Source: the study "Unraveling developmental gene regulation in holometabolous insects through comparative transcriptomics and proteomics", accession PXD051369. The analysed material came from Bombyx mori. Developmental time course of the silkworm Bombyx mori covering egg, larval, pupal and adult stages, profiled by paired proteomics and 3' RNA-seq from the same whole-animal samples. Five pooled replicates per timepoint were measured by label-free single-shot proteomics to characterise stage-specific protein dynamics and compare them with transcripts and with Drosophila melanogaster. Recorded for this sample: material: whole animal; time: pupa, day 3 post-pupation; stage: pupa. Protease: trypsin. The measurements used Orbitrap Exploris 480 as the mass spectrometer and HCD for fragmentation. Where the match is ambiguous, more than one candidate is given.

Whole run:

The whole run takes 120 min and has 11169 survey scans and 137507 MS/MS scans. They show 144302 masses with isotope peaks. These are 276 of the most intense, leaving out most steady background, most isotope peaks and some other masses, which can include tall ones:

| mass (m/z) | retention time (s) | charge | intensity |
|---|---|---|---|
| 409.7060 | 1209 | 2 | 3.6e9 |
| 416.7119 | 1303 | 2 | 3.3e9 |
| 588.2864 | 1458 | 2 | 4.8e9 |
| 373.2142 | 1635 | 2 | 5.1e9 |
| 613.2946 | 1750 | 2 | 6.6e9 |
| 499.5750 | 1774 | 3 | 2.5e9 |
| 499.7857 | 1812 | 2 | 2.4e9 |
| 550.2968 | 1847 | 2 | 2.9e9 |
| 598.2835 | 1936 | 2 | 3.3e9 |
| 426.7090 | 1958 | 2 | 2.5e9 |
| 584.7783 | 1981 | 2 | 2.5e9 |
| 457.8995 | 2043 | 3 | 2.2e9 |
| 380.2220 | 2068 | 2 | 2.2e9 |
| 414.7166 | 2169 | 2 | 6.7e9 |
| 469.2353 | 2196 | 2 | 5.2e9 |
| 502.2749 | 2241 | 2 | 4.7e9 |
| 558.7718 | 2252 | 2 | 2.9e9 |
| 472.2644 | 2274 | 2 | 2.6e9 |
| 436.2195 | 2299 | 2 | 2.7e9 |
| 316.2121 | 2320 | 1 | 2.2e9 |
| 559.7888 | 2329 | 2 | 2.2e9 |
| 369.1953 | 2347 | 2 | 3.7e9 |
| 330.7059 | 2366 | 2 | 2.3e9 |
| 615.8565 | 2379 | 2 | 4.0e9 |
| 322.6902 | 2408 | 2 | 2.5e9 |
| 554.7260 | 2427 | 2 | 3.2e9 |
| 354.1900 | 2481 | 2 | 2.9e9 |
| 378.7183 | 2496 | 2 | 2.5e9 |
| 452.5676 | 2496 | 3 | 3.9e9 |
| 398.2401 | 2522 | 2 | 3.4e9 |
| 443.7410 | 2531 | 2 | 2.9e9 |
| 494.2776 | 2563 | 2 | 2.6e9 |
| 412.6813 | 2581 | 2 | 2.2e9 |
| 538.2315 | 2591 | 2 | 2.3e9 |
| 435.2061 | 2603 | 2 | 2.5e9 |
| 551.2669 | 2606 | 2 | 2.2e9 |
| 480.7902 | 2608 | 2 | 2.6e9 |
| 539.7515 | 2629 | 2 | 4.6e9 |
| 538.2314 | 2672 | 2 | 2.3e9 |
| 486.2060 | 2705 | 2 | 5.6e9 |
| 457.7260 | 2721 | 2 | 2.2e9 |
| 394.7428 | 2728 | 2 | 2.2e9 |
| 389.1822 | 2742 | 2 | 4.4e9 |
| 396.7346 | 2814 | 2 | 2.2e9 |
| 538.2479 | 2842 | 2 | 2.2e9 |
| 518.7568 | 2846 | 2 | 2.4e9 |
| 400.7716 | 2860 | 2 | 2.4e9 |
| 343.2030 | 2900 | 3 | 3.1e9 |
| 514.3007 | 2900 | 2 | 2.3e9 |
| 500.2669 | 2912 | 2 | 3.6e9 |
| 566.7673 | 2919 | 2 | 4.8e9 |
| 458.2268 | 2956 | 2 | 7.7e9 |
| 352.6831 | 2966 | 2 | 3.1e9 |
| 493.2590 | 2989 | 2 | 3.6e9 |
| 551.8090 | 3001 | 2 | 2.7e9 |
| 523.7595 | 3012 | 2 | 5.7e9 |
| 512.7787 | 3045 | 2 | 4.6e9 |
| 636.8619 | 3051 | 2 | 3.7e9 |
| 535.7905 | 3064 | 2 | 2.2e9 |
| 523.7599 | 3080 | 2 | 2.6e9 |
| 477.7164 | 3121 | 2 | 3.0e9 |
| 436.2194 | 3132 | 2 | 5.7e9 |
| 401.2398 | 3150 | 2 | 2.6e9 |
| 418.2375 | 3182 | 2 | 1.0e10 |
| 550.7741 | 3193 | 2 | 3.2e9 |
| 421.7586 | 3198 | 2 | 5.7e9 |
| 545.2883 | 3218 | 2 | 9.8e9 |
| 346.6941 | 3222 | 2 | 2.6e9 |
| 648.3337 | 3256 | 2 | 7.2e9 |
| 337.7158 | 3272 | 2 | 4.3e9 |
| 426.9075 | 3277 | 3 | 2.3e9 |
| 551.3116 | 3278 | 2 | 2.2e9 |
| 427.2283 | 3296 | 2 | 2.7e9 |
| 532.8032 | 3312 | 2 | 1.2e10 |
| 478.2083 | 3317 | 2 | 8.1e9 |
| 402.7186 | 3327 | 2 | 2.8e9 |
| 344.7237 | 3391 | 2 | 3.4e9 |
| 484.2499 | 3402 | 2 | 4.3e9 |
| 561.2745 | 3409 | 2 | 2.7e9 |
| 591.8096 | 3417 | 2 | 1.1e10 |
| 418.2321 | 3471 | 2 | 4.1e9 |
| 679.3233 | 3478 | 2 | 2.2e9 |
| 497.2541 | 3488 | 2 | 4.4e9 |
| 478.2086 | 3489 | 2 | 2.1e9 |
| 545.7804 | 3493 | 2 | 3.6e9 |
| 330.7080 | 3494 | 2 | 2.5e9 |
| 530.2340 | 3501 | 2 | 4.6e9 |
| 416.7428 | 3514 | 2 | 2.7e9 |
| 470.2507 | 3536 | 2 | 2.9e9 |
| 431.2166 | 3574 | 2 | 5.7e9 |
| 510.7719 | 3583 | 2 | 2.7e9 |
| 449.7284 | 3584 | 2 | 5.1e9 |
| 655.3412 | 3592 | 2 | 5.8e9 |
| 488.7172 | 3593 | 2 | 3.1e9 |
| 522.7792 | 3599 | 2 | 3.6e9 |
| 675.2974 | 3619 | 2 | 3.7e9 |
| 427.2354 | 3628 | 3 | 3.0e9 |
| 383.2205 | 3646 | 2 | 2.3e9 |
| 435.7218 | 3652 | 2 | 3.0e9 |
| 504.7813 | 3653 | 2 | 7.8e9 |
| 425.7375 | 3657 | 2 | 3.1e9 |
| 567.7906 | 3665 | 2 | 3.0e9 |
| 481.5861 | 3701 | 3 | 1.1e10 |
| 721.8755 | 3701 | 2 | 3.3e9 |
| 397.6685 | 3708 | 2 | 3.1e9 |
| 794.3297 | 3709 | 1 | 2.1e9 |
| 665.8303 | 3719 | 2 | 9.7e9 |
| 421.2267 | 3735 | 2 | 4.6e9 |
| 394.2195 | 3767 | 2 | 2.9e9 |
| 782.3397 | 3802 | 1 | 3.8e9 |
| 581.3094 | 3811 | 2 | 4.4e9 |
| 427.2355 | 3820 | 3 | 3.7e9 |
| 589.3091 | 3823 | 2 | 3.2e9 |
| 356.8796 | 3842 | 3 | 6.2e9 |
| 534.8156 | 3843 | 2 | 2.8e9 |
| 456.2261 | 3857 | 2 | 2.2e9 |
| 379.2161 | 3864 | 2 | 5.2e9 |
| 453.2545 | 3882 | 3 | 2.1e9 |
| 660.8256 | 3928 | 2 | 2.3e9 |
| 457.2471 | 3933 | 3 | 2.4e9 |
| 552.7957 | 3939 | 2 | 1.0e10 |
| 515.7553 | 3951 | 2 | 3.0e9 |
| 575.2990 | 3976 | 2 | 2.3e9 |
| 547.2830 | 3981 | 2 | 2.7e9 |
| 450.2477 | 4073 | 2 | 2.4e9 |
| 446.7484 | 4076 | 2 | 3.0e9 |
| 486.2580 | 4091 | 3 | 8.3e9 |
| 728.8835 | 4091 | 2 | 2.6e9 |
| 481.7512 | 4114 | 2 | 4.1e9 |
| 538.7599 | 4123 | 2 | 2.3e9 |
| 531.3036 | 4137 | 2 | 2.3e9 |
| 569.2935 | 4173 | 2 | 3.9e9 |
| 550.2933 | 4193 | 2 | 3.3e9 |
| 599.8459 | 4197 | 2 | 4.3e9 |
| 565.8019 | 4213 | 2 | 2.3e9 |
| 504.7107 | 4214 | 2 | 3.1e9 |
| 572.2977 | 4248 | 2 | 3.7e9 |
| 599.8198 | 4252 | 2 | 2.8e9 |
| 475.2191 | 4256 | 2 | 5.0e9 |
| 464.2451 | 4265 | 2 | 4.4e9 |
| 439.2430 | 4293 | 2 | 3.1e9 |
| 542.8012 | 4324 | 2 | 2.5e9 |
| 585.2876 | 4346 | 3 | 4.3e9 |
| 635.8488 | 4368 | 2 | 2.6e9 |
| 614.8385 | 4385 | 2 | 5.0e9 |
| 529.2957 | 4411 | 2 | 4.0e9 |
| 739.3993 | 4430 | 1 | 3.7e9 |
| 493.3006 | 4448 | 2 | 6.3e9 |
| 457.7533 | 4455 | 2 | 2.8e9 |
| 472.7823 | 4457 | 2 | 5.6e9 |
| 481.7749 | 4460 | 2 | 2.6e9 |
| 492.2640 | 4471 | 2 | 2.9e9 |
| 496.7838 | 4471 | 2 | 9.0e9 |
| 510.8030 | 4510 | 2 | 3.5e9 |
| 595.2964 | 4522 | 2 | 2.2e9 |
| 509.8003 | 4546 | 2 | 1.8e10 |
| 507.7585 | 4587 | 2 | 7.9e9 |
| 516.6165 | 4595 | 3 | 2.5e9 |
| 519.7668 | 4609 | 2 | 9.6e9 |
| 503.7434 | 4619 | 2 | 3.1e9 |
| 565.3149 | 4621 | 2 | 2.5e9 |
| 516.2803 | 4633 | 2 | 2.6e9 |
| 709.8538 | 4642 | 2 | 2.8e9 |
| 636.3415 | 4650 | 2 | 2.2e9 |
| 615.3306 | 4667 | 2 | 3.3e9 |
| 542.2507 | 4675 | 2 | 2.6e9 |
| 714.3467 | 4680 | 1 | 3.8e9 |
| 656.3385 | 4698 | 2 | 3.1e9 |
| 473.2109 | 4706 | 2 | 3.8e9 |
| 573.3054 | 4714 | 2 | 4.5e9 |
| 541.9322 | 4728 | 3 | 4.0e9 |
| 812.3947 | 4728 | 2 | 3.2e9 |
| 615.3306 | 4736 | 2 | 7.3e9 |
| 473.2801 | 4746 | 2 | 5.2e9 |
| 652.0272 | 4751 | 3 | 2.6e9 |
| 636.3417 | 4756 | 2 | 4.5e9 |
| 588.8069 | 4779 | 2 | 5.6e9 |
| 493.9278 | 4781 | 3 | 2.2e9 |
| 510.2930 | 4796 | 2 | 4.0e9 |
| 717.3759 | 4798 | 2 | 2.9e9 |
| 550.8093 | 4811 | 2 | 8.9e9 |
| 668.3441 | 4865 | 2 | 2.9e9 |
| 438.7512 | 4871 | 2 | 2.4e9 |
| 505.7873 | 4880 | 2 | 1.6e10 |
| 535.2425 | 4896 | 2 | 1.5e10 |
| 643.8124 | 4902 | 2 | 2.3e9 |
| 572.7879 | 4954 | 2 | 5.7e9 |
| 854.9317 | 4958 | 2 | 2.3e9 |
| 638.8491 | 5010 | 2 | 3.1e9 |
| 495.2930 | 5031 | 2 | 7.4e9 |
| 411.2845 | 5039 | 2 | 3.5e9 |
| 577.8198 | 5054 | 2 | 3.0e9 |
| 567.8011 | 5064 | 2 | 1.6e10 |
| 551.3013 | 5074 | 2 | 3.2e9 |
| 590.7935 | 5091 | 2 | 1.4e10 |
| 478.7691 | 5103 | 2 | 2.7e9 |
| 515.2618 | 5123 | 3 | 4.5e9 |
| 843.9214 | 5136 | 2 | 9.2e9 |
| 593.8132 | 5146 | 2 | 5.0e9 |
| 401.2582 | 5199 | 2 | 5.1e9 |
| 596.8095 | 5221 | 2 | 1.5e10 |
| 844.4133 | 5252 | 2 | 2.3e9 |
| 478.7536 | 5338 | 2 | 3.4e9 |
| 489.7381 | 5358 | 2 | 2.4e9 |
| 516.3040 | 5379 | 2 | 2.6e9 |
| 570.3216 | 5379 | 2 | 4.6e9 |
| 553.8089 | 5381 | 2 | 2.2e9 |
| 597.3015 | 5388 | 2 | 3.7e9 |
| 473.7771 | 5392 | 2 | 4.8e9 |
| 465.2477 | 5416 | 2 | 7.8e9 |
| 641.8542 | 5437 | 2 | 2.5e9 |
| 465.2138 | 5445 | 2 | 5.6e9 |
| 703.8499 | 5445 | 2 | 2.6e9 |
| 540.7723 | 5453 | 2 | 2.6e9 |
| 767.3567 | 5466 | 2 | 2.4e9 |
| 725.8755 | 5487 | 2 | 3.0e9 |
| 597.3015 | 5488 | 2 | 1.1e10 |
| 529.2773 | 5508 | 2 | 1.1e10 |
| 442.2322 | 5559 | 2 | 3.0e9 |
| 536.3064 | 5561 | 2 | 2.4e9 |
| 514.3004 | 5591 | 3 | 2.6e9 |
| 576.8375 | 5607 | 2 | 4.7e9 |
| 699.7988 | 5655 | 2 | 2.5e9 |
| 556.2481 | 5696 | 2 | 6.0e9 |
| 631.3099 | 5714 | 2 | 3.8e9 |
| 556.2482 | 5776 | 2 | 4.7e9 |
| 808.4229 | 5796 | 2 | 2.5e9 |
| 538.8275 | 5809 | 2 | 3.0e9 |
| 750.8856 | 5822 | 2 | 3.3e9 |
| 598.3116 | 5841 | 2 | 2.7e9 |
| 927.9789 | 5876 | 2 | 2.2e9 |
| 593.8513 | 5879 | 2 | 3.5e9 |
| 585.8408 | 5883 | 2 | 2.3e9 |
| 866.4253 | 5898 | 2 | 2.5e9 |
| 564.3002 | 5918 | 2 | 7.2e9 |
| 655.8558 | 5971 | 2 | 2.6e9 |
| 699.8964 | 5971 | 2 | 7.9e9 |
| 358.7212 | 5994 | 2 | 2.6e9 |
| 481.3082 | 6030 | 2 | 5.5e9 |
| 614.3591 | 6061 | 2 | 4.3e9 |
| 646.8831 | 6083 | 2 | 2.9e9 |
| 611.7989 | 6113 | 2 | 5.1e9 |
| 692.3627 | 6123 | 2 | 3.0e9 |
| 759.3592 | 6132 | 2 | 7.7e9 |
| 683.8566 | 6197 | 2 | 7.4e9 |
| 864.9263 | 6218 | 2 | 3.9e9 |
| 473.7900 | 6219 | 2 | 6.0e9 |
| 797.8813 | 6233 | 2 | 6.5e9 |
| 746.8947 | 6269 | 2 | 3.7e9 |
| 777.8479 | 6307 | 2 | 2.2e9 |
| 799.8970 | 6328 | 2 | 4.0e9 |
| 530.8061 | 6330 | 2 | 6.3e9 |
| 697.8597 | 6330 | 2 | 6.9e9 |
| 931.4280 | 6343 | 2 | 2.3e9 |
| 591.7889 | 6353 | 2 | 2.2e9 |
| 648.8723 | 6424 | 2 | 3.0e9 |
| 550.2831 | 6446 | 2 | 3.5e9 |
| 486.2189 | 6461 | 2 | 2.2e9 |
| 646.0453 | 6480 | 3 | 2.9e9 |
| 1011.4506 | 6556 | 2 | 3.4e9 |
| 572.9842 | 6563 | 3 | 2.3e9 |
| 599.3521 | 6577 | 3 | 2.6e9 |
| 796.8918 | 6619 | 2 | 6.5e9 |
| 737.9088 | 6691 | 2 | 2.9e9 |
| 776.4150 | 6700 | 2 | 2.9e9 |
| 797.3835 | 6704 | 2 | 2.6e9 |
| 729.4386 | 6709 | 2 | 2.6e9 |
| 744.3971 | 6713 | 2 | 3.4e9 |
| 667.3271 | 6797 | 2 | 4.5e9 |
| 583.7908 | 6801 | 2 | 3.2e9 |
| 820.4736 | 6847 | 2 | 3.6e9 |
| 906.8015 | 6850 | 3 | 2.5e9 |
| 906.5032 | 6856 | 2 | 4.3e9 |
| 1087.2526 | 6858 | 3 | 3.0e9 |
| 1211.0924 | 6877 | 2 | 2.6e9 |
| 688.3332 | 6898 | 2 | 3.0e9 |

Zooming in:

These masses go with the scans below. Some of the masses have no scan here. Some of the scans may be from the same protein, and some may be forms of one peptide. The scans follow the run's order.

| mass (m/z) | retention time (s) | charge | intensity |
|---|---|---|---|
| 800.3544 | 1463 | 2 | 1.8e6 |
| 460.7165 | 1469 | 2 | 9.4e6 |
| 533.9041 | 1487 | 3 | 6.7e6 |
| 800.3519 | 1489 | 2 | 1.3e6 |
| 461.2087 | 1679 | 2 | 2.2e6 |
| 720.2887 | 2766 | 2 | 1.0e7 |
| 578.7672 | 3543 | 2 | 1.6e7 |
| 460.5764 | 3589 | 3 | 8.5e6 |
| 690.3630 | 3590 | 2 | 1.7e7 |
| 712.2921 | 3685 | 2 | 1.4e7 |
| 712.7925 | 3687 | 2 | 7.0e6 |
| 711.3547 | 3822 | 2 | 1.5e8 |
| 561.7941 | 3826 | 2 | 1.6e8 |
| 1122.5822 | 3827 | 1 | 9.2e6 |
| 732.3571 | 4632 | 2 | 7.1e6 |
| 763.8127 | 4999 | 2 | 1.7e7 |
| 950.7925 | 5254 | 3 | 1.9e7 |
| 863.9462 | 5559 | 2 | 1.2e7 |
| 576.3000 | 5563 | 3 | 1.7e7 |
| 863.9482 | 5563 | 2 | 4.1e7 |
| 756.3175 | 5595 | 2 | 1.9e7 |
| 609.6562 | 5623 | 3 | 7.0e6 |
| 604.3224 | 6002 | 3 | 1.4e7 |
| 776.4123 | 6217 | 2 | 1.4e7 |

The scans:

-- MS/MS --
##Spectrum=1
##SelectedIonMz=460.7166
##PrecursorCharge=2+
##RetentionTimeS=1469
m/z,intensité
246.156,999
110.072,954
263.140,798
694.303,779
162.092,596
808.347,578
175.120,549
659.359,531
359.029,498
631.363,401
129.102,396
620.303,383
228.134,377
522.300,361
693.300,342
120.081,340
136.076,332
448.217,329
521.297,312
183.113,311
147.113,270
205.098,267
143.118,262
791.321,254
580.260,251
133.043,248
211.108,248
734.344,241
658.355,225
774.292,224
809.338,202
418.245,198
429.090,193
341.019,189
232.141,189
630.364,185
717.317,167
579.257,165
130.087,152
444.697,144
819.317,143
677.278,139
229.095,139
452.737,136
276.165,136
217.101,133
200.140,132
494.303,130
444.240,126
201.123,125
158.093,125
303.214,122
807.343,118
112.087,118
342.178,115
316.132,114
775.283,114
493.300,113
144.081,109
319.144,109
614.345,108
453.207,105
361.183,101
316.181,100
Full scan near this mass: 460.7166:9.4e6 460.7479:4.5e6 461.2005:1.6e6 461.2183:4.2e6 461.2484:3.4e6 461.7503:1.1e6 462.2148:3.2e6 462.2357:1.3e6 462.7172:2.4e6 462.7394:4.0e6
Possible identities:
- LNNMSDAR, probability 99%
Peak labels:
112.087,Imm-R-NH3
158.093,y1-NH3
175.120,y1
200.140,a2
211.108,b2-NH3
228.134,b2
246.156,y2
342.178,b3
361.183,y3
448.217,y4
579.257,y5
693.300,y6
807.343,y7

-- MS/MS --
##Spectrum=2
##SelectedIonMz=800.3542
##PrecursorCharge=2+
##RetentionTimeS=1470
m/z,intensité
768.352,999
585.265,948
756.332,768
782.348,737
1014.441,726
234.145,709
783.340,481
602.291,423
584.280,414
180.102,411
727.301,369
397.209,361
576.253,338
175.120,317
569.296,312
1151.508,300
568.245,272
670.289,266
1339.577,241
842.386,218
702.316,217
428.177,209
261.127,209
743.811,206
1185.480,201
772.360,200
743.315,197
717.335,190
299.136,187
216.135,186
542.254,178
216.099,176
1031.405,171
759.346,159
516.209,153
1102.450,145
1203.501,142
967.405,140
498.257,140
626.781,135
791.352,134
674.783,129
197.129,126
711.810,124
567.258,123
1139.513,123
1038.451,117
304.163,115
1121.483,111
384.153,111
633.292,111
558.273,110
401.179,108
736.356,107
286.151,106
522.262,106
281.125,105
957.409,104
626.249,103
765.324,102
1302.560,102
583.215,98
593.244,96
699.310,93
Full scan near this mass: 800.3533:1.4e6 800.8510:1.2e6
Possible identities:
- LM[Oxidation]STHGDSADATYSK, probability 99%
Peak labels:
197.129,b2-CH4SO
216.135,y2-H2O
234.145,y2
261.127,b2
397.209,y3
498.257,y4
516.209,b10²⁺
569.296,y5
576.253,y11²⁺
593.244,b12-H2O²⁺
626.781,y12²⁺
670.289,y13²⁺
674.783,b13-H2O²⁺
711.810,y14-CH4SO²⁺
727.301,b14²⁺
743.811,y14²⁺
768.352,precursor-CH4SO²⁺
791.352,precursor-H2O²⁺
842.386,y8
957.409,y9
1014.441,y10
1031.405,b10
1038.451,b11-CH4SO
1102.450,b11
1151.508,y11
1185.480,b12-H2O
1203.501,b12
1302.560,b13-CH4SO
1339.577,y13

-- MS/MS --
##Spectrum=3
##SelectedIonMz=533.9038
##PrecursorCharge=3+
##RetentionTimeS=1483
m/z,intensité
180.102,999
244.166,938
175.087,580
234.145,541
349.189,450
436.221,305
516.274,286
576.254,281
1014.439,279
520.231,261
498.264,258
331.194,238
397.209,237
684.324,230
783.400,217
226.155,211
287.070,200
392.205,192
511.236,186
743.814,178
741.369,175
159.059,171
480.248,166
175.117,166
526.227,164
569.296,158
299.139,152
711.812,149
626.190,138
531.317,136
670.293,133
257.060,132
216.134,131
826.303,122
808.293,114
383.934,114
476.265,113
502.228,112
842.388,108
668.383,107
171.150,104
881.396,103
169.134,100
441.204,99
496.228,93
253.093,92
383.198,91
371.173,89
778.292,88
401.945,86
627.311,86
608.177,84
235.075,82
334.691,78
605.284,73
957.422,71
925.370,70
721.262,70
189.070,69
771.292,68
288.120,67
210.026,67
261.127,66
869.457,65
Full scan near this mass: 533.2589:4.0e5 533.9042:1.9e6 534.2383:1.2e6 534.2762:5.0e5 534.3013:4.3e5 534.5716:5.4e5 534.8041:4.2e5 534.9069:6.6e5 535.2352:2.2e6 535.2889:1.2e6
The same neutral mass as scan 2, at another charge and at about the same time. The peaks in common include that scan's y4, y5, y8, y9, y10, y11²⁺, y13²⁺ and y14²⁺.
Possible identities:
- LM[Oxidation]STHGDSADATYSK, probability 99%
Peak labels:
216.134,y2-H2O
234.145,y2
261.127,b2
288.120,internal-DAT
397.209,y3
480.248,y4-H2O
498.264,y4
569.296,y5
576.254,y11²⁺
670.293,y13²⁺
684.324,y6
711.812,y14-CH4SO²⁺
743.814,y14²⁺
842.388,y8
957.422,y9
1014.439,y10

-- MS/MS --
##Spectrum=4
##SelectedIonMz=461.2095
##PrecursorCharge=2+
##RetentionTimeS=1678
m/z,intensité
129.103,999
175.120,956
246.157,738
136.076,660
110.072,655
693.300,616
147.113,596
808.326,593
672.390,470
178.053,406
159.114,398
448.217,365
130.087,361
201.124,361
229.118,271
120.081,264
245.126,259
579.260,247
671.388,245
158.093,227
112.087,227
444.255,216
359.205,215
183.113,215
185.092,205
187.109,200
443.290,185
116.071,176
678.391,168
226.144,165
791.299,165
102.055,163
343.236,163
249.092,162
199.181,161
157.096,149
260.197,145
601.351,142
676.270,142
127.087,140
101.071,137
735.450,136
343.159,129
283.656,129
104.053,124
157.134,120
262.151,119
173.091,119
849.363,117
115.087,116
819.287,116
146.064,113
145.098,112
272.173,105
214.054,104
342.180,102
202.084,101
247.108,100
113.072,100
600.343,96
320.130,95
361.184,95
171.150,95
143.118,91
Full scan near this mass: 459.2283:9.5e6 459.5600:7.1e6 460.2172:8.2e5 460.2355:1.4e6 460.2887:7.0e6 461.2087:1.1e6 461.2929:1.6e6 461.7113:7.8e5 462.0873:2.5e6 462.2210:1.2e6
Relative to scan 1, this peptide measures about 0.99 Da heavier. The peaks in common include that scan's y1, y2, y3, y4, y5 and y6. Shifted by that mass: scan 1's b2 to 229.118, b3 to 343.159, y7 to 808.326.
Possible identities:
- LN[Deamidated]NMSDAR, probability 99%
Peak labels:
104.053,Imm-M
112.087,Imm-R-NH3
158.093,y1-NH3
175.120,y1
201.124,a2
229.118,b2
246.157,y2
343.159,b3
361.184,y3
448.217,y4
579.260,y5
676.270,b6
693.300,y6
791.299,y7-NH3
808.326,y7

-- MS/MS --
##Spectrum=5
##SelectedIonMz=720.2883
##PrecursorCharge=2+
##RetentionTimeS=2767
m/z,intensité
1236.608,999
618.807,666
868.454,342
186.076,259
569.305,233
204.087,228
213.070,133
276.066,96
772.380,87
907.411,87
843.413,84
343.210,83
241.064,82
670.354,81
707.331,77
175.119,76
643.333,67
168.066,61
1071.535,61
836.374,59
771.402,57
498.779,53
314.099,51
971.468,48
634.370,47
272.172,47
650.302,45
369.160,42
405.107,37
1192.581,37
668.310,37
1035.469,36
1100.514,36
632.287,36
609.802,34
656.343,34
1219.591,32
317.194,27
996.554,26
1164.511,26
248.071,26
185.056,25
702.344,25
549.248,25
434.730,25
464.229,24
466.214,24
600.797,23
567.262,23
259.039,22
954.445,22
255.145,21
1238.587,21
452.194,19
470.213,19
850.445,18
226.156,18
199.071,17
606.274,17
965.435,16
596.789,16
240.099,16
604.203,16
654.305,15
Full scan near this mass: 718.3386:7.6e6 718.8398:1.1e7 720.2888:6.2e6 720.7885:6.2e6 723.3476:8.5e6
Possible identities:
- DC[Carbamidomethyl]EQAEGWM[Oxidation]AAR, probability 90%
Peak labels:
175.119,y1
248.071,a2
276.066,b2
317.194,y3
405.107,b3
464.229,y4
604.203,b5
643.333,y6-CH4SO
707.331,y6
772.380,y7-CH4SO
836.374,y7
843.413,y8-CH4SO
907.411,y8
971.468,y9-CH4SO
1035.469,y9
1100.514,y10-CH4SO
1164.511,y10

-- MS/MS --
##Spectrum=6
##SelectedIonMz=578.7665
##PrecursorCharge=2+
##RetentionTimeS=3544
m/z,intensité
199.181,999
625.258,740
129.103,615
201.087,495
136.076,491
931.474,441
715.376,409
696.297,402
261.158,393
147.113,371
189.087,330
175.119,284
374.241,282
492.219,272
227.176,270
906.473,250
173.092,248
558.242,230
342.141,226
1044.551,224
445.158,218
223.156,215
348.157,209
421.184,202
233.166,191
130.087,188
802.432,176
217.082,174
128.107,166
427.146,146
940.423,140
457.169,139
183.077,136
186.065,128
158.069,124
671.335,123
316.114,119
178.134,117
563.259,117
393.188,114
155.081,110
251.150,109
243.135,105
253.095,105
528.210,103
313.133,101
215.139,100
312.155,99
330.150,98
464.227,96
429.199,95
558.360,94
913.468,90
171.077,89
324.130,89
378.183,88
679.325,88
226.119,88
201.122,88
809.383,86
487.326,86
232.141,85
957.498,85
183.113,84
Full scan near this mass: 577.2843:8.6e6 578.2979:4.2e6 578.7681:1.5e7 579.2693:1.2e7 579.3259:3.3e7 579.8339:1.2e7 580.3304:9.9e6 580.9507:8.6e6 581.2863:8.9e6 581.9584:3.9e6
Possible identities:
- EAFLAPADHAD, probability 99%
Peak labels:
173.092,a2
183.077,b2-H2O
201.087,b2
313.133,y6²⁺
324.130,y3-H2O
342.141,y3
348.157,b3
421.184,internal-PADH
457.169,y4
492.219,internal-PADHA
528.210,y5
625.258,y6
696.297,y7
809.383,y8

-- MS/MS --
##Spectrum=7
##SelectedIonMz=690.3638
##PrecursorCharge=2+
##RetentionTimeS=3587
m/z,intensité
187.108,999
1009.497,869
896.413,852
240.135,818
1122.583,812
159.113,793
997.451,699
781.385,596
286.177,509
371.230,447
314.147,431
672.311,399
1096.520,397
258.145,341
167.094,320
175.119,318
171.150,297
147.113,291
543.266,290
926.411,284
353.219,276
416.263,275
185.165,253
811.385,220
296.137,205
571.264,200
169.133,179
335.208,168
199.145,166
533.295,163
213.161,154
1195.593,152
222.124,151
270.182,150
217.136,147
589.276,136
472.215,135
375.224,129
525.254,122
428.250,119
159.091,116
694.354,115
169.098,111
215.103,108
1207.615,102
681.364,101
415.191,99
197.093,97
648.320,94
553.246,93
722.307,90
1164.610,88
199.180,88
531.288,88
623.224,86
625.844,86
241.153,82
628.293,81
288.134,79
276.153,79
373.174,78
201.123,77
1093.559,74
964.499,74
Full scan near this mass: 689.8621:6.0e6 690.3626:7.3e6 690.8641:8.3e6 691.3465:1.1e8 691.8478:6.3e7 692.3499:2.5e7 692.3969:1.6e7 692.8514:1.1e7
Possible identities:
- EKLLDSYDLQR, probability 99%
Peak labels:
175.119,y1
240.135,b2-H2O
258.145,b2
353.219,b3-H2O
371.230,b3
416.263,y3
531.288,y4
625.844,y10²⁺
681.364,precursor-H2O²⁺
694.354,y5
781.385,y6
896.413,y7
1009.497,y8
1122.583,y9

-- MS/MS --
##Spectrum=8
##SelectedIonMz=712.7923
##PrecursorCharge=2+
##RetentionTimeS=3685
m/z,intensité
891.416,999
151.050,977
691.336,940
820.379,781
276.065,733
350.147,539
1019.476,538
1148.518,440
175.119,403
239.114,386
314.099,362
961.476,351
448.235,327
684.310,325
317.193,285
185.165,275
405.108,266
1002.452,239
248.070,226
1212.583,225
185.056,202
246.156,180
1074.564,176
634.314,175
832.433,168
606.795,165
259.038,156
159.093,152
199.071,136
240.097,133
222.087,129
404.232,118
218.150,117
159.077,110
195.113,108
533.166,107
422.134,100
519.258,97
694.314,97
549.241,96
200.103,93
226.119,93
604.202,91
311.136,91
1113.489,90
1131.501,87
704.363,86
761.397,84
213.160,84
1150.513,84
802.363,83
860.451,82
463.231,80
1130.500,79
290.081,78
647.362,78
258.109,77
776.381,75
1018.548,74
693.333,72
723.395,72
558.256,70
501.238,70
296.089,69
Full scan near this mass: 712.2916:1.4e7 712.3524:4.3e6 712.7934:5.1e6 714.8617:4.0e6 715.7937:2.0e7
Possible identities:
- DC[Carbamidomethyl]EQAEGWMAAR isolated at M+1, probability 99%
Peak labels:
159.093,Imm-W
175.119,y1
200.103,internal-QA
240.097,internal-EQ-H2O
246.156,y2
248.070,a2
258.109,internal-EQ
276.065,b2
290.081,internal-C[Carbamidomethyl]E
317.193,y3
405.108,b3
448.235,y4
501.238,y9-H2O²⁺
533.166,b4
604.202,b5
634.314,y5
691.336,y6
802.363,y7-H2O
820.379,y7
891.416,y8
1002.452,y9-NH3
1019.476,y9
1130.500,y10-H2O
1131.501,y10-NH3
1148.518,y10

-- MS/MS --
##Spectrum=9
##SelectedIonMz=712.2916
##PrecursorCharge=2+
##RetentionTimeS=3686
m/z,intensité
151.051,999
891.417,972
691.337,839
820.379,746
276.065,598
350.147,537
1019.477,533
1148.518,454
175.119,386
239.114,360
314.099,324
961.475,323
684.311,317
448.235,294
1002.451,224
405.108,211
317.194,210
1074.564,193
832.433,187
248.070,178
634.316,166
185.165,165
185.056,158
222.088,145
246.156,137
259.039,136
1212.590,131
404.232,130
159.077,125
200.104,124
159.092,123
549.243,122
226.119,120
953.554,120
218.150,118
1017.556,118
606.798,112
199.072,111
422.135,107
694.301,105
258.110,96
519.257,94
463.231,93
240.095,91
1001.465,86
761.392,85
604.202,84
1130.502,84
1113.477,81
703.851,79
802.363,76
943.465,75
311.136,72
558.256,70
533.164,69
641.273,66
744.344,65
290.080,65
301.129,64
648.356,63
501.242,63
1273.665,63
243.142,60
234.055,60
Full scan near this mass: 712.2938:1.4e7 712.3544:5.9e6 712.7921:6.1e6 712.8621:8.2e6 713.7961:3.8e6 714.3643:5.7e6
Against scan 5, this peptide measures about 15.99 Da lighter. Shared peaks include scan 5's b2, b3, b5, y1 and y3. Shifted by that mass: that scan's y4 to 448.235, y6 to 691.337, y7 to 820.379, y8 to 891.417, y9 to 1019.477.
Possible identities:
- DC[Carbamidomethyl]EQAEGWMAAR, probability 99%
Peak labels:
159.092,Imm-W
175.119,y1
200.104,internal-QA
246.156,y2
248.070,a2
258.110,internal-EQ
276.065,b2
290.080,internal-C[Carbamidomethyl]E
317.194,y3
405.108,b3
448.235,y4
533.164,b4
604.202,b5
634.316,y5
691.337,y6
802.363,y7-H2O
820.379,y7
891.417,y8
1001.465,y9-H2O
1002.451,y9-NH3
1019.477,y9
1130.502,y10-H2O
1148.518,y10

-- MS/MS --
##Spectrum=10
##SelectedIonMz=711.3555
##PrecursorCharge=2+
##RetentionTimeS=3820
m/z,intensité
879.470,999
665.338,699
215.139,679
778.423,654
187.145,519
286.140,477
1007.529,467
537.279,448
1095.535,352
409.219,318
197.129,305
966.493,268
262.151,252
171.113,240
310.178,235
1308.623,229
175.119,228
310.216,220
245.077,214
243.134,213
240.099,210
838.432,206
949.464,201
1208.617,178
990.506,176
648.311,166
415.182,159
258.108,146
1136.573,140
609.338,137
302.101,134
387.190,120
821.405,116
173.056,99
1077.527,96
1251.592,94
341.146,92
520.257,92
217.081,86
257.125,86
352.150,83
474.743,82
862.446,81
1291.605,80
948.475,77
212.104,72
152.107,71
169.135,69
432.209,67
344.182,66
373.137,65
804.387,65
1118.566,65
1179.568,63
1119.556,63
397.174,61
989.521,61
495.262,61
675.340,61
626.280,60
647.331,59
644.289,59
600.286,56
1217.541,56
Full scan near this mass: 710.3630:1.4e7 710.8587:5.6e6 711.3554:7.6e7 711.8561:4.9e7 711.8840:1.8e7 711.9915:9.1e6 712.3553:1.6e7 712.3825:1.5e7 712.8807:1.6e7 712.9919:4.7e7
Possible identities:
- LGDEQTLQQFSR, probability 99%
Peak labels:
171.113,b2
173.056,internal-GD
175.119,y1
187.145,internal-TL-CO
197.129,internal-TL-H2O
215.139,internal-TL
217.081,internal-DE-CO
240.099,internal-EQ-H2O
245.077,internal-DE
257.125,internal-QQ
258.108,internal-EQ
262.151,y2
286.140,b3
302.101,internal-GDE
373.137,internal-DEQ
387.190,a4
397.174,b4-H2O
409.219,y3
415.182,b4
495.262,y8-H2O²⁺
520.257,y4-NH3
537.279,y4
626.280,b6-H2O
644.289,b6
647.331,y5-H2O
648.311,y5-NH3
665.338,y5
778.423,y6
862.446,y7-NH3
879.470,y7
989.521,y8-H2O
990.506,y8-NH3
1007.529,y8
1118.566,y9-H2O
1119.556,y9-NH3
1136.573,y9
1251.592,y10
1291.605,y11-NH3
1308.623,y11

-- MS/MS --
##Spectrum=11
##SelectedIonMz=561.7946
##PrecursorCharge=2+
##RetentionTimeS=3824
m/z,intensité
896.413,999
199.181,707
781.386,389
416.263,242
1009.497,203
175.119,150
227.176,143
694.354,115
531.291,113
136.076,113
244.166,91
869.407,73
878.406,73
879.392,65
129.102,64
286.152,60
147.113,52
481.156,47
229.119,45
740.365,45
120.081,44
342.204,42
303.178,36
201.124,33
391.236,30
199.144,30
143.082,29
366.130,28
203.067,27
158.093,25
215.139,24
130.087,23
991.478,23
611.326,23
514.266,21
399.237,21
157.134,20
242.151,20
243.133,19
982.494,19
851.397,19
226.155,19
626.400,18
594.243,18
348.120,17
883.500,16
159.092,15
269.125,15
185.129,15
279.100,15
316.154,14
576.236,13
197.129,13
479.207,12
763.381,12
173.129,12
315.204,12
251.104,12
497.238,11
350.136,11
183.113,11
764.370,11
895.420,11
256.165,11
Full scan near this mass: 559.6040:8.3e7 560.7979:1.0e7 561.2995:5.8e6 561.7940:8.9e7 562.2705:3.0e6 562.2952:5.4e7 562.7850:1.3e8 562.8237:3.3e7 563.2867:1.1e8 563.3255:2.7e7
Against scan 7, this peptide measures about 257.14 Da lighter. The peaks in common include that scan's y1, y3, y4, y5, y6, y7 and y8.
Possible identities:
- LLDSYDLQR, probability 99%
Peak labels:
136.076,Imm-Y
158.093,y1-NH3
175.119,y1
199.181,a2
201.124,internal-LD-CO
203.067,internal-DS
227.176,b2
229.119,internal-LD
242.151,internal-LQ
251.104,internal-SY
279.100,internal-YD
286.152,y2-NH3
303.178,y2
342.204,b3
348.120,internal-DSY-H2O
366.130,internal-DSY
399.237,y3-NH3
416.263,y3
481.156,internal-DSYD
514.266,y4-NH3
531.291,y4
694.354,y5
763.381,y6-H2O
781.386,y6
878.406,y7-H2O
879.392,y7-NH3
896.413,y7
1009.497,y8
Likely interfering peptide: AAIEEGYFPK, 2+, precursor 562.78. Ions: b2 143.082, y1 147.113, y2 244.166, b3 256.165, y3 391.236, y6 740.365, y7 869.407, y8 982.494

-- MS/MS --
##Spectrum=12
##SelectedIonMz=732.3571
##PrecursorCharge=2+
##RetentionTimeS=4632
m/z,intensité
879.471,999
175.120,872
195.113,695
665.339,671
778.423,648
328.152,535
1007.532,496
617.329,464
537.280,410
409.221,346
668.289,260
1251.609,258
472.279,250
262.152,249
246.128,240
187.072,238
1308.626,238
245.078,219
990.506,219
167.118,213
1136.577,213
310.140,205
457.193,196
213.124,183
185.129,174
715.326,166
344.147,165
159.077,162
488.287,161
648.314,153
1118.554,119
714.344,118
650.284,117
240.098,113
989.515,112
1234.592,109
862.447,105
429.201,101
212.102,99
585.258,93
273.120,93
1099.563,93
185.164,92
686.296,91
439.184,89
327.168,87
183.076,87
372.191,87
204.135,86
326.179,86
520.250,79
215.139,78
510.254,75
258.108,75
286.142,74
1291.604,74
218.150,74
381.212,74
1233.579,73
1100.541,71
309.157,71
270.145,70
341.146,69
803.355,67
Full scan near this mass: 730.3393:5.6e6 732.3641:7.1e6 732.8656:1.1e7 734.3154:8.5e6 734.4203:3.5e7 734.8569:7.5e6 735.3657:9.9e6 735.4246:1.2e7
Relative to scan 10, the neutral mass is about 42.00 Da heavier. Recurring here: that scan's y4, y5, y6, y7, y8, y9, y10 and y11. Shifted by that mass: that scan's b3 to 328.152, b4 to 457.193, b6 to 686.296.
Possible identities:
- [Acetyl]-LGDEQTLQQFSR, probability 85%
- something unlisted, probability 15%
Peak labels:
175.120,y1
185.129,a2
195.113,b2-H2O
213.124,b2
215.139,internal-TL
240.098,internal-EQ-H2O
245.078,internal-DE
258.108,internal-EQ
262.152,y2
310.140,b3-H2O
328.152,b3
409.221,y3
429.201,a4
439.184,b4-H2O
457.193,b4
520.250,y4-NH3
537.280,y4
585.258,b5
648.314,y5-NH3
665.339,y5
668.289,b6-H2O
686.296,b6
778.423,y6
862.447,y7-NH3
879.471,y7
989.515,y8-H2O
990.506,y8-NH3
1007.532,y8
1118.554,y9-H2O
1136.577,y9
1233.579,y10-H2O
1234.592,y10-H2O M+1
1251.609,y10
1291.604,y11-NH3
1308.626,y11

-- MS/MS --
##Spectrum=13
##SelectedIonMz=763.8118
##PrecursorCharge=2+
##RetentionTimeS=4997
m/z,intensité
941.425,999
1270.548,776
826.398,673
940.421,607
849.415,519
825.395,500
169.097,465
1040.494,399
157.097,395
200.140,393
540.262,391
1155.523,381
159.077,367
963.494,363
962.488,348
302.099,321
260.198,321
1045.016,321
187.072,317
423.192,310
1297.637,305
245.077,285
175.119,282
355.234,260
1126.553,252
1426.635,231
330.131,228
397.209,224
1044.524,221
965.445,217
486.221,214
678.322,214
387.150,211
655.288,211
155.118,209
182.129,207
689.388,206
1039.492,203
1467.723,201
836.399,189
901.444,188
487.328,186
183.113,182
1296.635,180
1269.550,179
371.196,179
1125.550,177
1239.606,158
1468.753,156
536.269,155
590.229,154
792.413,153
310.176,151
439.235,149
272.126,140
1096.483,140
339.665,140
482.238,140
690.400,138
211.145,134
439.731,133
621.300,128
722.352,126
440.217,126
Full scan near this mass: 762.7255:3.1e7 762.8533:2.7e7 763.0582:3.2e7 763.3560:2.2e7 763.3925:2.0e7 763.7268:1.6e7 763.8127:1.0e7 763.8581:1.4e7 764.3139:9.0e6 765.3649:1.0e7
Possible identities:
- DADEMENWIM[Oxidation]EK, probability 90%
Peak labels:
159.077,a2
187.072,b2
302.099,b3
423.192,y3
722.352,y5
836.399,y6
901.444,y7-CH4SO
965.445,y7
1096.483,y8
Likely interfering peptide: VGVDDVDGIDMAYR, 2+, precursor 762.86. Ions: b2 157.097, y1 175.119, b4 371.196, b5 486.221, y4 540.262, y5 655.288, y7 825.395, y8 940.421, y9 1039.492, y11 1269.550

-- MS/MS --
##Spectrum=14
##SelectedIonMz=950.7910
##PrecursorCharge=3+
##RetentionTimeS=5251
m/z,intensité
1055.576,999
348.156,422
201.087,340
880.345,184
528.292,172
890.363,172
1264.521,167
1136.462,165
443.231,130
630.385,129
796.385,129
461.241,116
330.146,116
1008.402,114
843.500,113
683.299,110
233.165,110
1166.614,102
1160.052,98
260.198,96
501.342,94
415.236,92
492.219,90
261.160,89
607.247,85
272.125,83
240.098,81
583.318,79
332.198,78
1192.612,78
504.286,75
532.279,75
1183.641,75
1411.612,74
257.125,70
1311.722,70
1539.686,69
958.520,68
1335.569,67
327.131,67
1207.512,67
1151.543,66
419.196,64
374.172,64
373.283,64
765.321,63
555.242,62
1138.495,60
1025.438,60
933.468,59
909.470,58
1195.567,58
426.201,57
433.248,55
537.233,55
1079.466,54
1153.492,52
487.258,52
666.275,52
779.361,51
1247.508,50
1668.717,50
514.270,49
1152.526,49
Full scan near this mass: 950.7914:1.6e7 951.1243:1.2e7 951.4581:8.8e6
Compared with scan 6, this peptide measures about 1693.83 Da heavier. Recurring here: that scan's b2 and b3. Moved by the same mass, divided by the ion's charge: scan 6's y6²⁺ to 1160.052 (y21²⁺ here).
Possible identities:
- EAFLAPADHADSADQQQPDNVEQLIK, probability 99%
Peak labels:
201.087,b2
233.165,internal-FL-CO
257.125,internal-QQ
260.198,y2
261.160,internal-FL
327.131,internal-PDN
330.146,b3-H2O
332.198,internal-AFL
348.156,b3
373.283,y3
426.201,internal-PDNV
433.248,a4
443.231,b4-H2O
461.241,b4
492.219,internal-PADHA
501.342,y4
504.286,a5
514.270,b5-H2O
528.292,y9²⁺
532.279,b5
555.242,internal-PDNVE
583.318,y10-H2O²⁺
607.247,internal-PADHAD
630.385,y5
683.299,internal-PDNVEQ
843.500,y7
958.520,y8
1055.576,y9
1151.543,y21-NH3²⁺
1160.052,y21²⁺
1166.614,y10-NH3
1183.641,y10
1195.567,y22²⁺
1411.612,b14
1539.686,b15

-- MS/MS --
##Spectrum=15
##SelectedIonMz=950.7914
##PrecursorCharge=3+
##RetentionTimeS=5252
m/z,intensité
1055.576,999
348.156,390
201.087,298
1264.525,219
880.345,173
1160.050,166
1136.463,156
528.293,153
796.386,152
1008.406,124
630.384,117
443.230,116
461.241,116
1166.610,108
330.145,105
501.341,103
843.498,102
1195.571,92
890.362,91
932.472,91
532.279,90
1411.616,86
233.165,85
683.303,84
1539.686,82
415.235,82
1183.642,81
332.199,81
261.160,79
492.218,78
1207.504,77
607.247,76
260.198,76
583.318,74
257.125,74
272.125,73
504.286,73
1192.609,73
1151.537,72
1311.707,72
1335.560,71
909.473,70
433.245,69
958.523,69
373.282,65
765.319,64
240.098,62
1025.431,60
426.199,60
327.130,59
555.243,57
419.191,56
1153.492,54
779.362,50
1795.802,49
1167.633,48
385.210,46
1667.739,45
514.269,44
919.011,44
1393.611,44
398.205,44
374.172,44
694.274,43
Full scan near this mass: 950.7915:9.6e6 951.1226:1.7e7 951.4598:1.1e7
Same precursor as scan 14 and at about the same time. The peaks in common include that scan's y5, y7, y8, y9, y9²⁺, y10, y21²⁺ and y22²⁺.
Possible identities:
- EAFLAPADHADSADQQQPDNVEQLIK, probability 99%
Peak labels:
201.087,b2
233.165,internal-FL-CO
257.125,internal-QQ
260.198,y2
261.160,internal-FL
327.130,internal-PDN
330.145,b3-H2O
332.199,internal-AFL
348.156,b3
373.282,y3
426.199,internal-PDNV
433.245,a4
443.230,b4-H2O
461.241,b4
492.218,internal-PADHA
501.341,y4
504.286,a5
514.269,b5-H2O
528.293,y9²⁺
532.279,b5
555.243,internal-PDNVE
583.318,y10-H2O²⁺
607.247,internal-PADHAD
630.384,y5
683.303,internal-PDNVEQ
843.498,y7
958.523,y8
1055.576,y9
1151.537,y21-NH3²⁺
1160.050,y21²⁺
1166.610,y10-NH3
1183.642,y10
1195.571,y22²⁺
1393.611,b14-H2O
1411.616,b14
1539.686,b15
1667.739,b16
1795.802,b17

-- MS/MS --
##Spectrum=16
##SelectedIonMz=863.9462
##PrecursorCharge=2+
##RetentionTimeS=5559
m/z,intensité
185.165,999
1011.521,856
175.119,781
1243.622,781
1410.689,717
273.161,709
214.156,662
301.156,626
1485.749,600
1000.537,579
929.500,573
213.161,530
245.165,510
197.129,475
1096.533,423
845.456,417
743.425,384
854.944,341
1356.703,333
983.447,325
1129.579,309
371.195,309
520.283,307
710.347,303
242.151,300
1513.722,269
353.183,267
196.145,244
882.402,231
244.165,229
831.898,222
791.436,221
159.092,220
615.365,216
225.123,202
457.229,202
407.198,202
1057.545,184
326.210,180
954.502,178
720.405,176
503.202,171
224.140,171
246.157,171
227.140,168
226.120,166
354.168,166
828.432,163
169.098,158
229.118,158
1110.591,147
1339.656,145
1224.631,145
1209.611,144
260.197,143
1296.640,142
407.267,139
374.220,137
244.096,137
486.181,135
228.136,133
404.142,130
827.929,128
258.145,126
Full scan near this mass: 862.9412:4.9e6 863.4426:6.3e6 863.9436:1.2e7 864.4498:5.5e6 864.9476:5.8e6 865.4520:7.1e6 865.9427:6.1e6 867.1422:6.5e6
Possible identities:
- QIEINEAWQQLQAR, probability 99%
Peak labels:
159.092,Imm-W
175.119,y1
214.156,a2
224.140,b2-H2O
225.123,b2-NH3
242.151,b2
246.157,y2
353.183,b3-H2O
354.168,b3-NH3
371.195,b3
374.220,y3
615.365,y5
743.425,y6
854.944,precursor-H2O²⁺
929.500,y7
1000.537,y8
1129.579,y9
1243.622,y10
1356.703,y11
1485.749,y12

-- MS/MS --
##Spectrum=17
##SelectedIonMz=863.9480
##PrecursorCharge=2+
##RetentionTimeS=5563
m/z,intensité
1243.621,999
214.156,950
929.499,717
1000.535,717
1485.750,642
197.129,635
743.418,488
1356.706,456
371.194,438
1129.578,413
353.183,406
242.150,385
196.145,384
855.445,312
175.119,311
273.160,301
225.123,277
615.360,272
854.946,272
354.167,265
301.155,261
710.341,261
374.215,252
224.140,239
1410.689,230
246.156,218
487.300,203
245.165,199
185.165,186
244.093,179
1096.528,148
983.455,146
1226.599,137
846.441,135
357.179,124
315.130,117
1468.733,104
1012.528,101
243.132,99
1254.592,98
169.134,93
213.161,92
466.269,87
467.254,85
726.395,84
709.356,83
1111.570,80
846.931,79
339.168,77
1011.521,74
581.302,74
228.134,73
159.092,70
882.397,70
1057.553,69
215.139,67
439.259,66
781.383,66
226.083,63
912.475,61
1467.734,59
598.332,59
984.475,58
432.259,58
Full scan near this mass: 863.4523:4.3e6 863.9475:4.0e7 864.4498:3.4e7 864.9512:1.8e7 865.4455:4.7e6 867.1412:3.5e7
The same precursor as scan 16 and at about the same time. Recurring here: scan 16's y5, y6, y7, y8, y9, y10, y11 and y12.
Possible identities:
- QIEINEAWQQLQAR, probability 99%
Peak labels:
159.092,Imm-W
175.119,y1
214.156,a2
224.140,b2-H2O
225.123,b2-NH3
226.083,internal-NE-H2O
228.134,internal-IN
242.150,b2
244.093,internal-NE
246.156,y2
315.130,internal-NEA
339.168,internal-EIN-H2O
353.183,b3-H2O
354.167,b3-NH3
357.179,internal-EIN
371.194,b3
374.215,y3
466.269,b4-H2O
467.254,b4-NH3
487.300,y4
598.332,y5-NH3
615.360,y5
709.356,b6-H2O
710.341,b6-NH3
726.395,y6-NH3
743.418,y6
781.383,b7-NH3
854.946,precursor-H2O²⁺
855.445,precursor-NH3²⁺
912.475,y7-NH3
929.499,y7
984.475,b8
1000.535,y8
1111.570,y9-H2O
1129.578,y9
1226.599,y10-NH3
1243.621,y10
1356.706,y11
1467.734,y12-H2O
1468.733,y12-NH3
1485.750,y12

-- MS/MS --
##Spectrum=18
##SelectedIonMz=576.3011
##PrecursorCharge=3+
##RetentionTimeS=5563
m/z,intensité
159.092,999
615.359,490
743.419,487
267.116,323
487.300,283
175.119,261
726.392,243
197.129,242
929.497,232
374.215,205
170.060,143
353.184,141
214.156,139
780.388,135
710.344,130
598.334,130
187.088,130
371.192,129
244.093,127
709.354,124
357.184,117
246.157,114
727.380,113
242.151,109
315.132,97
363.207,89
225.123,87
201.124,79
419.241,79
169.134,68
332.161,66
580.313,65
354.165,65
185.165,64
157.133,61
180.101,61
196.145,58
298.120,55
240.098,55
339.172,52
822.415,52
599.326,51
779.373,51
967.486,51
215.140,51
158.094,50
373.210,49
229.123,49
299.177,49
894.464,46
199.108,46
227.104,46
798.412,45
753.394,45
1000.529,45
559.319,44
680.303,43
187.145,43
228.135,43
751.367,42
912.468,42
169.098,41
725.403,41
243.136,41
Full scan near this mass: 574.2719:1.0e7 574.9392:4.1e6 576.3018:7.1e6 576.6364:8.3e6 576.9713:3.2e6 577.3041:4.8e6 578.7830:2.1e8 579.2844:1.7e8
The same neutral mass as scan 17, in a different charge state and at about the same time. The peaks in common include scan 17's y1, y2, y3, y4, y5, y6, y7 and y8.
Possible identities:
- QIEINEAWQQLQAR, probability 99%
Peak labels:
158.094,y1-NH3
159.092,Imm-W
175.119,y1
214.156,a2
215.140,internal-IE-CO
225.123,b2-NH3
228.135,internal-IN
242.151,b2
243.136,internal-IE
244.093,internal-NE
246.157,y2
315.132,internal-NEA
353.184,b3-H2O
354.165,b3-NH3
357.184,y3-NH3
371.192,b3
374.215,y3
487.300,y4
580.313,b5-H2O
598.334,y5-NH3
615.359,y5
709.354,b6-H2O
710.344,b6-NH3
726.392,y6-NH3
743.419,y6
780.388,b7-H2O
912.468,y7-NH3
929.497,y7
1000.529,y8

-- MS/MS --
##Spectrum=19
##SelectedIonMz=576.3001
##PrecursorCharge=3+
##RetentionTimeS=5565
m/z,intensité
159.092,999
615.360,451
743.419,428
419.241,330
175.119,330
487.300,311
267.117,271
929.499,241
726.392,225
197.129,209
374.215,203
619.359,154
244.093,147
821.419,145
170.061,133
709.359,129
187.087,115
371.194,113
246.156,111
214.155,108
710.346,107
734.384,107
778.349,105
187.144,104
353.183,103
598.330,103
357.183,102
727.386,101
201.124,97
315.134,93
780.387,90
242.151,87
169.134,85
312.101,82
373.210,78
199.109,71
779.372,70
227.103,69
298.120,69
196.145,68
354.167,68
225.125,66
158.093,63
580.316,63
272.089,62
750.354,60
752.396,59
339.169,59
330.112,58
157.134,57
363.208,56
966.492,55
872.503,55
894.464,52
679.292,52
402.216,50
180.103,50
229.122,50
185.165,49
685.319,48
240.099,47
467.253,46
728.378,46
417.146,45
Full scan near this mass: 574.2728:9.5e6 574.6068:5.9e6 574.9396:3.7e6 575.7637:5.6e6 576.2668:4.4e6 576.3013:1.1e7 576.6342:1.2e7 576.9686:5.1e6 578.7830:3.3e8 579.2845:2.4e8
The same neutral mass as scan 16, in a different charge state and at about the same time. Shared peaks include scan 16's b2, b3, y1, y2, y3, y5, y6 and y7.
Possible identities:
- QIEINEAWQQLQAR, probability 99%
Peak labels:
158.093,y1-NH3
159.092,Imm-W
175.119,y1
214.155,a2
225.125,b2-NH3
242.151,b2
244.093,internal-NE
246.156,y2
315.134,internal-NEA
353.183,b3-H2O
354.167,b3-NH3
371.194,b3
374.215,y3
467.253,b4-NH3
487.300,y4
580.316,b5-H2O
615.360,y5
709.359,b6-H2O
710.346,b6-NH3
726.392,y6-NH3
743.419,y6
780.387,b7-H2O
929.499,y7

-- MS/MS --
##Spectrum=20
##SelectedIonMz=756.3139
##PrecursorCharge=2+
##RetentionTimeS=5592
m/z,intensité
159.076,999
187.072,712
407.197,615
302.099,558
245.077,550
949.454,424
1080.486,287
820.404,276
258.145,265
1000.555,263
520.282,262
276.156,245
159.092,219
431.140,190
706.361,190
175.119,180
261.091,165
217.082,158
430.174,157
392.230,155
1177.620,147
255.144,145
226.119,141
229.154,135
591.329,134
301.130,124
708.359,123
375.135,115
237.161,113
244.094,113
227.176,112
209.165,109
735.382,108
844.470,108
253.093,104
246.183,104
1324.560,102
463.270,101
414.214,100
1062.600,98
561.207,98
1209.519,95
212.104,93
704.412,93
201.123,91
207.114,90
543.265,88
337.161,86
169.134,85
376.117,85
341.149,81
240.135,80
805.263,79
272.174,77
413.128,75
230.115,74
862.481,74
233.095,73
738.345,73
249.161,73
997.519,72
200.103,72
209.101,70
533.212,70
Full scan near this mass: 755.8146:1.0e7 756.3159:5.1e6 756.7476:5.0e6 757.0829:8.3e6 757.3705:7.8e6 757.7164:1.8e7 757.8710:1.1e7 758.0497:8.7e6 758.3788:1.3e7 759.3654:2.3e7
Possible identities:
- DADEMENWIMEK isolated at M+1, probability 99%
Peak labels:
159.076,a2
159.092,Imm-W
187.072,b2
217.082,internal-DE-CO
233.095,internal-EM-CO
244.094,internal-EN
245.077,internal-DE
258.145,y2-H2O
261.091,internal-EM
276.156,y2
301.130,internal-NW
302.099,b3
375.135,internal-MEN
376.117,internal-DEM
407.197,y3
413.128,b4-H2O
414.214,internal-NWI
430.174,internal-ENW
431.140,b4
520.282,y4
706.361,y5
805.263,b7
820.404,y6
949.454,y7
1080.486,y8
1209.519,y9
1324.560,y10

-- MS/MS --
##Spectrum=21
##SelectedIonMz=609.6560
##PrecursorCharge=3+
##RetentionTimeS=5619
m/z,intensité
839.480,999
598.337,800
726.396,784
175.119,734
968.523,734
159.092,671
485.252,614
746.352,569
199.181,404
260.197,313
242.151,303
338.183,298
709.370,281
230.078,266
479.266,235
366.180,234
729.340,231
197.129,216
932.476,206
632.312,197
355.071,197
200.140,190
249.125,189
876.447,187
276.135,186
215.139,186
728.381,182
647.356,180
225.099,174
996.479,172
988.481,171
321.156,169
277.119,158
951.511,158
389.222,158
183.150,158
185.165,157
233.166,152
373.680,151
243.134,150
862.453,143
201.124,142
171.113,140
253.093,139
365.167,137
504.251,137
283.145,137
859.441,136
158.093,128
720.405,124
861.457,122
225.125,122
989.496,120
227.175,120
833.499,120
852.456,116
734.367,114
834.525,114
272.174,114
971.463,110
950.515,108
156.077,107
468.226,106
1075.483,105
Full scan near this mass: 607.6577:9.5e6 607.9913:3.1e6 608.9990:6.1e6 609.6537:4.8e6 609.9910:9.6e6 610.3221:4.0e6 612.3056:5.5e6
Possible identities:
- M[Oxidation]KLDQNLELQLFYR, probability 99%
Peak labels:
158.093,y1-NH3
175.119,y1
215.139,internal-LE-CO
225.125,internal-LE-H2O
242.151,internal-LQ
243.134,internal-LE
321.156,y2-NH3
338.183,y2
365.167,b6-NH3²⁺
373.680,b6²⁺
389.222,b3
468.226,y3-NH3
485.252,y3
504.251,b4
598.337,y4
632.312,b5
709.370,y5-NH3
726.396,y5
746.352,b6
839.480,y6
859.441,b7
950.515,y7-H2O
968.523,y7
971.463,b8-NH3
988.481,b8

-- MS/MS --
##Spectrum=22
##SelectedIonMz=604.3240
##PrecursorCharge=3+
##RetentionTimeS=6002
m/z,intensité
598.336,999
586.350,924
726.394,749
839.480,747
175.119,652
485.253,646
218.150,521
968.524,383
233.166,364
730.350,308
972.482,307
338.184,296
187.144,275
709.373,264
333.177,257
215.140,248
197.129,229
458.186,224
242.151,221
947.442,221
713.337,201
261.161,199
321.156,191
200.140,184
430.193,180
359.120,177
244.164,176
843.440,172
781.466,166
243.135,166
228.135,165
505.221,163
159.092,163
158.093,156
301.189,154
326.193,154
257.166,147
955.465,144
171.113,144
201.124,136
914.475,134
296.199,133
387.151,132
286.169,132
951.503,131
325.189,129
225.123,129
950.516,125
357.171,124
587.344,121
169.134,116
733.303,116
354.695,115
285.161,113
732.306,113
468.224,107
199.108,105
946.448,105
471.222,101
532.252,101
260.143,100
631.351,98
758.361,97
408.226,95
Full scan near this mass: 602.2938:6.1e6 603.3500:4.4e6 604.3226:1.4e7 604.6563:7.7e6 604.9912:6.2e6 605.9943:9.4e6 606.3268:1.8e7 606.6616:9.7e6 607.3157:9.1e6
Against scan 21, the neutral mass is about 16.00 Da lighter. The peaks in common include scan 21's y1, y2, y3, y4, y5, y6 and y7. Shifted by that mass: scan 21's b6 to 730.350, b7 to 843.440, b8 to 972.482.
Possible identities:
- MKLDQNLELQLFYR, probability 99%
Peak labels:
158.093,y1-NH3
175.119,y1
200.140,internal-NL-CO
215.140,internal-LE-CO
225.123,internal-LE-H2O
228.135,internal-NL
233.166,internal-LF-CO
242.151,internal-LQ
243.135,internal-LE
260.143,b2
261.161,internal-LF
321.156,y2-NH3
338.184,y2
357.171,b6-NH3²⁺
468.224,y3-NH3
471.222,internal-LDQN
485.253,y3
598.336,y4
709.373,y5-NH3
713.337,b6-NH3
726.394,y5
730.350,b6
839.480,y6
843.440,b7
950.516,y7-H2O
951.503,y7-NH3
955.465,b8-NH3
968.524,y7
972.482,b8

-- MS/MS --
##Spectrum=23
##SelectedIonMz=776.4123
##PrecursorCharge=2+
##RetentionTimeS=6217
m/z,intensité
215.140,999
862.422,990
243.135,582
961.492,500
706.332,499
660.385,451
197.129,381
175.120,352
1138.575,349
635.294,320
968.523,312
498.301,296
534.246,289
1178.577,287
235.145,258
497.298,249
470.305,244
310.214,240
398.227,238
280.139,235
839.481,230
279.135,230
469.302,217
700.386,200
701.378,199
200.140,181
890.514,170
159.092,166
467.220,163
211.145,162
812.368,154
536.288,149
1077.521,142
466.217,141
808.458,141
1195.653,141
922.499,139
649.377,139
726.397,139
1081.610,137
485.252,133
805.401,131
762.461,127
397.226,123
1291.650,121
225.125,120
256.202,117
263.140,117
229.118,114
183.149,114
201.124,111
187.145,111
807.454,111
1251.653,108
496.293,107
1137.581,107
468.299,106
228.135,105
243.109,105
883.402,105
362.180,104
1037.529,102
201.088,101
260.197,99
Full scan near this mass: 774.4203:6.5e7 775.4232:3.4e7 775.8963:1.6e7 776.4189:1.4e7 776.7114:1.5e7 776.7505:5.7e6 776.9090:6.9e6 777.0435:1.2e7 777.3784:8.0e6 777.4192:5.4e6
Against scan 22, this peptide measures about 259.14 Da lighter. Recurring here: that scan's y1, y3, y5, y6 and y7.
Possible identities:
- LDQNLELQLFYR, probability 90%
Peak labels:
175.120,y1
201.124,a2
229.118,b2
485.252,y3
726.397,y5
839.481,y6
968.523,y7
1081.610,y8
1195.653,y9

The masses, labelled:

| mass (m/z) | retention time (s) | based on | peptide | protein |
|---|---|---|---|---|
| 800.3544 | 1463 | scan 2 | LM[Oxidation]STHGDSADATYSK | Spectrin alpha chain (A0A8R2C711) |
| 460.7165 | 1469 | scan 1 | LNNMSDAR | Spectrin alpha chain (A0A8R2C711) |
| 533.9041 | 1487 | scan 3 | LM[Oxidation]STHGDSADATYSK | Spectrin alpha chain (A0A8R2C711) |
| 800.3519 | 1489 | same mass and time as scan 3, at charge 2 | LM[Oxidation]STHGDSADATYSK | Spectrin alpha chain (A0A8R2C711) |
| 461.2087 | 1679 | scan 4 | LN[Deamidated]NMSDAR | Spectrin alpha chain (A0A8R2C711) |
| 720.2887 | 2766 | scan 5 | DC[Carbamidomethyl]EQAEGWM[Oxidation]AAR | Spectrin alpha chain (A0A8R2C711) |
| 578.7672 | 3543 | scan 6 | EAFLAPADHAD | Spectrin alpha chain (A0A8R2C711) |
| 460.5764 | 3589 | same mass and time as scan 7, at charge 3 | EKLLDSYDLQR | Spectrin alpha chain (A0A8R2C711) |
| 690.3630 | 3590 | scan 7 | EKLLDSYDLQR | Spectrin alpha chain (A0A8R2C711) |
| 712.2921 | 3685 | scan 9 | DC[Carbamidomethyl]EQAEGWMAAR | Spectrin alpha chain (A0A8R2C711) |
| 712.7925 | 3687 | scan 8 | DC[Carbamidomethyl]EQAEGWMAAR isolated at M+1 | Spectrin alpha chain (A0A8R2C711) |
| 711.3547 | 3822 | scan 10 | LGDEQTLQQFSR | Spectrin alpha chain (A0A8R2C711) |
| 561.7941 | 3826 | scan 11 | LLDSYDLQR | Spectrin alpha chain (A0A8R2C711) |
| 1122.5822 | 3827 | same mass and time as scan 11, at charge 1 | LLDSYDLQR | Spectrin alpha chain (A0A8R2C711) |
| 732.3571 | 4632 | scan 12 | [Acetyl]-LGDEQTLQQFSR | Spectrin alpha chain (A0A8R2C711) |
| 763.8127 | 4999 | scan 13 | DADEMENWIM[Oxidation]EK | Spectrin alpha chain (A0A8R2C711) |
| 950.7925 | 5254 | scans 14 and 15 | EAFLAPADHADSADQQQPDNVEQLIK | Spectrin alpha chain (A0A8R2C711) |
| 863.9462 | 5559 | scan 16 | QIEINEAWQQLQAR | Spectrin alpha chain (A0A8R2C711) |
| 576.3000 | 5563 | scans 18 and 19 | QIEINEAWQQLQAR | Spectrin alpha chain (A0A8R2C711) |
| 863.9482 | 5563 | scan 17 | QIEINEAWQQLQAR | Spectrin alpha chain (A0A8R2C711) |
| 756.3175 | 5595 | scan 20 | DADEMENWIMEK isolated at M+1 | Spectrin alpha chain (A0A8R2C711) |
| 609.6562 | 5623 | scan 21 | M[Oxidation]KLDQNLELQLFYR | Spectrin alpha chain (A0A8R2C711) |
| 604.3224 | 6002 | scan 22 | MKLDQNLELQLFYR | Spectrin alpha chain (A0A8R2C711) |
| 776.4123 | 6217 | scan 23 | LDQNLELQLFYR | Spectrin alpha chain (A0A8R2C711) |

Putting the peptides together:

- Scans 1, 2, 3, 4, 5, 6, 7, 8, 9, 10, 11, 12, 13, 14, 15, 16, 17, 18, 19, 20, 21, 22 and 23: 12 peptides of Spectrin alpha chain (A0A8R2C711). These scans cover residues 1247-1275, 1281-1291, 1383-1390, 1402-1453 and 1515-1538 of its 2444 residues.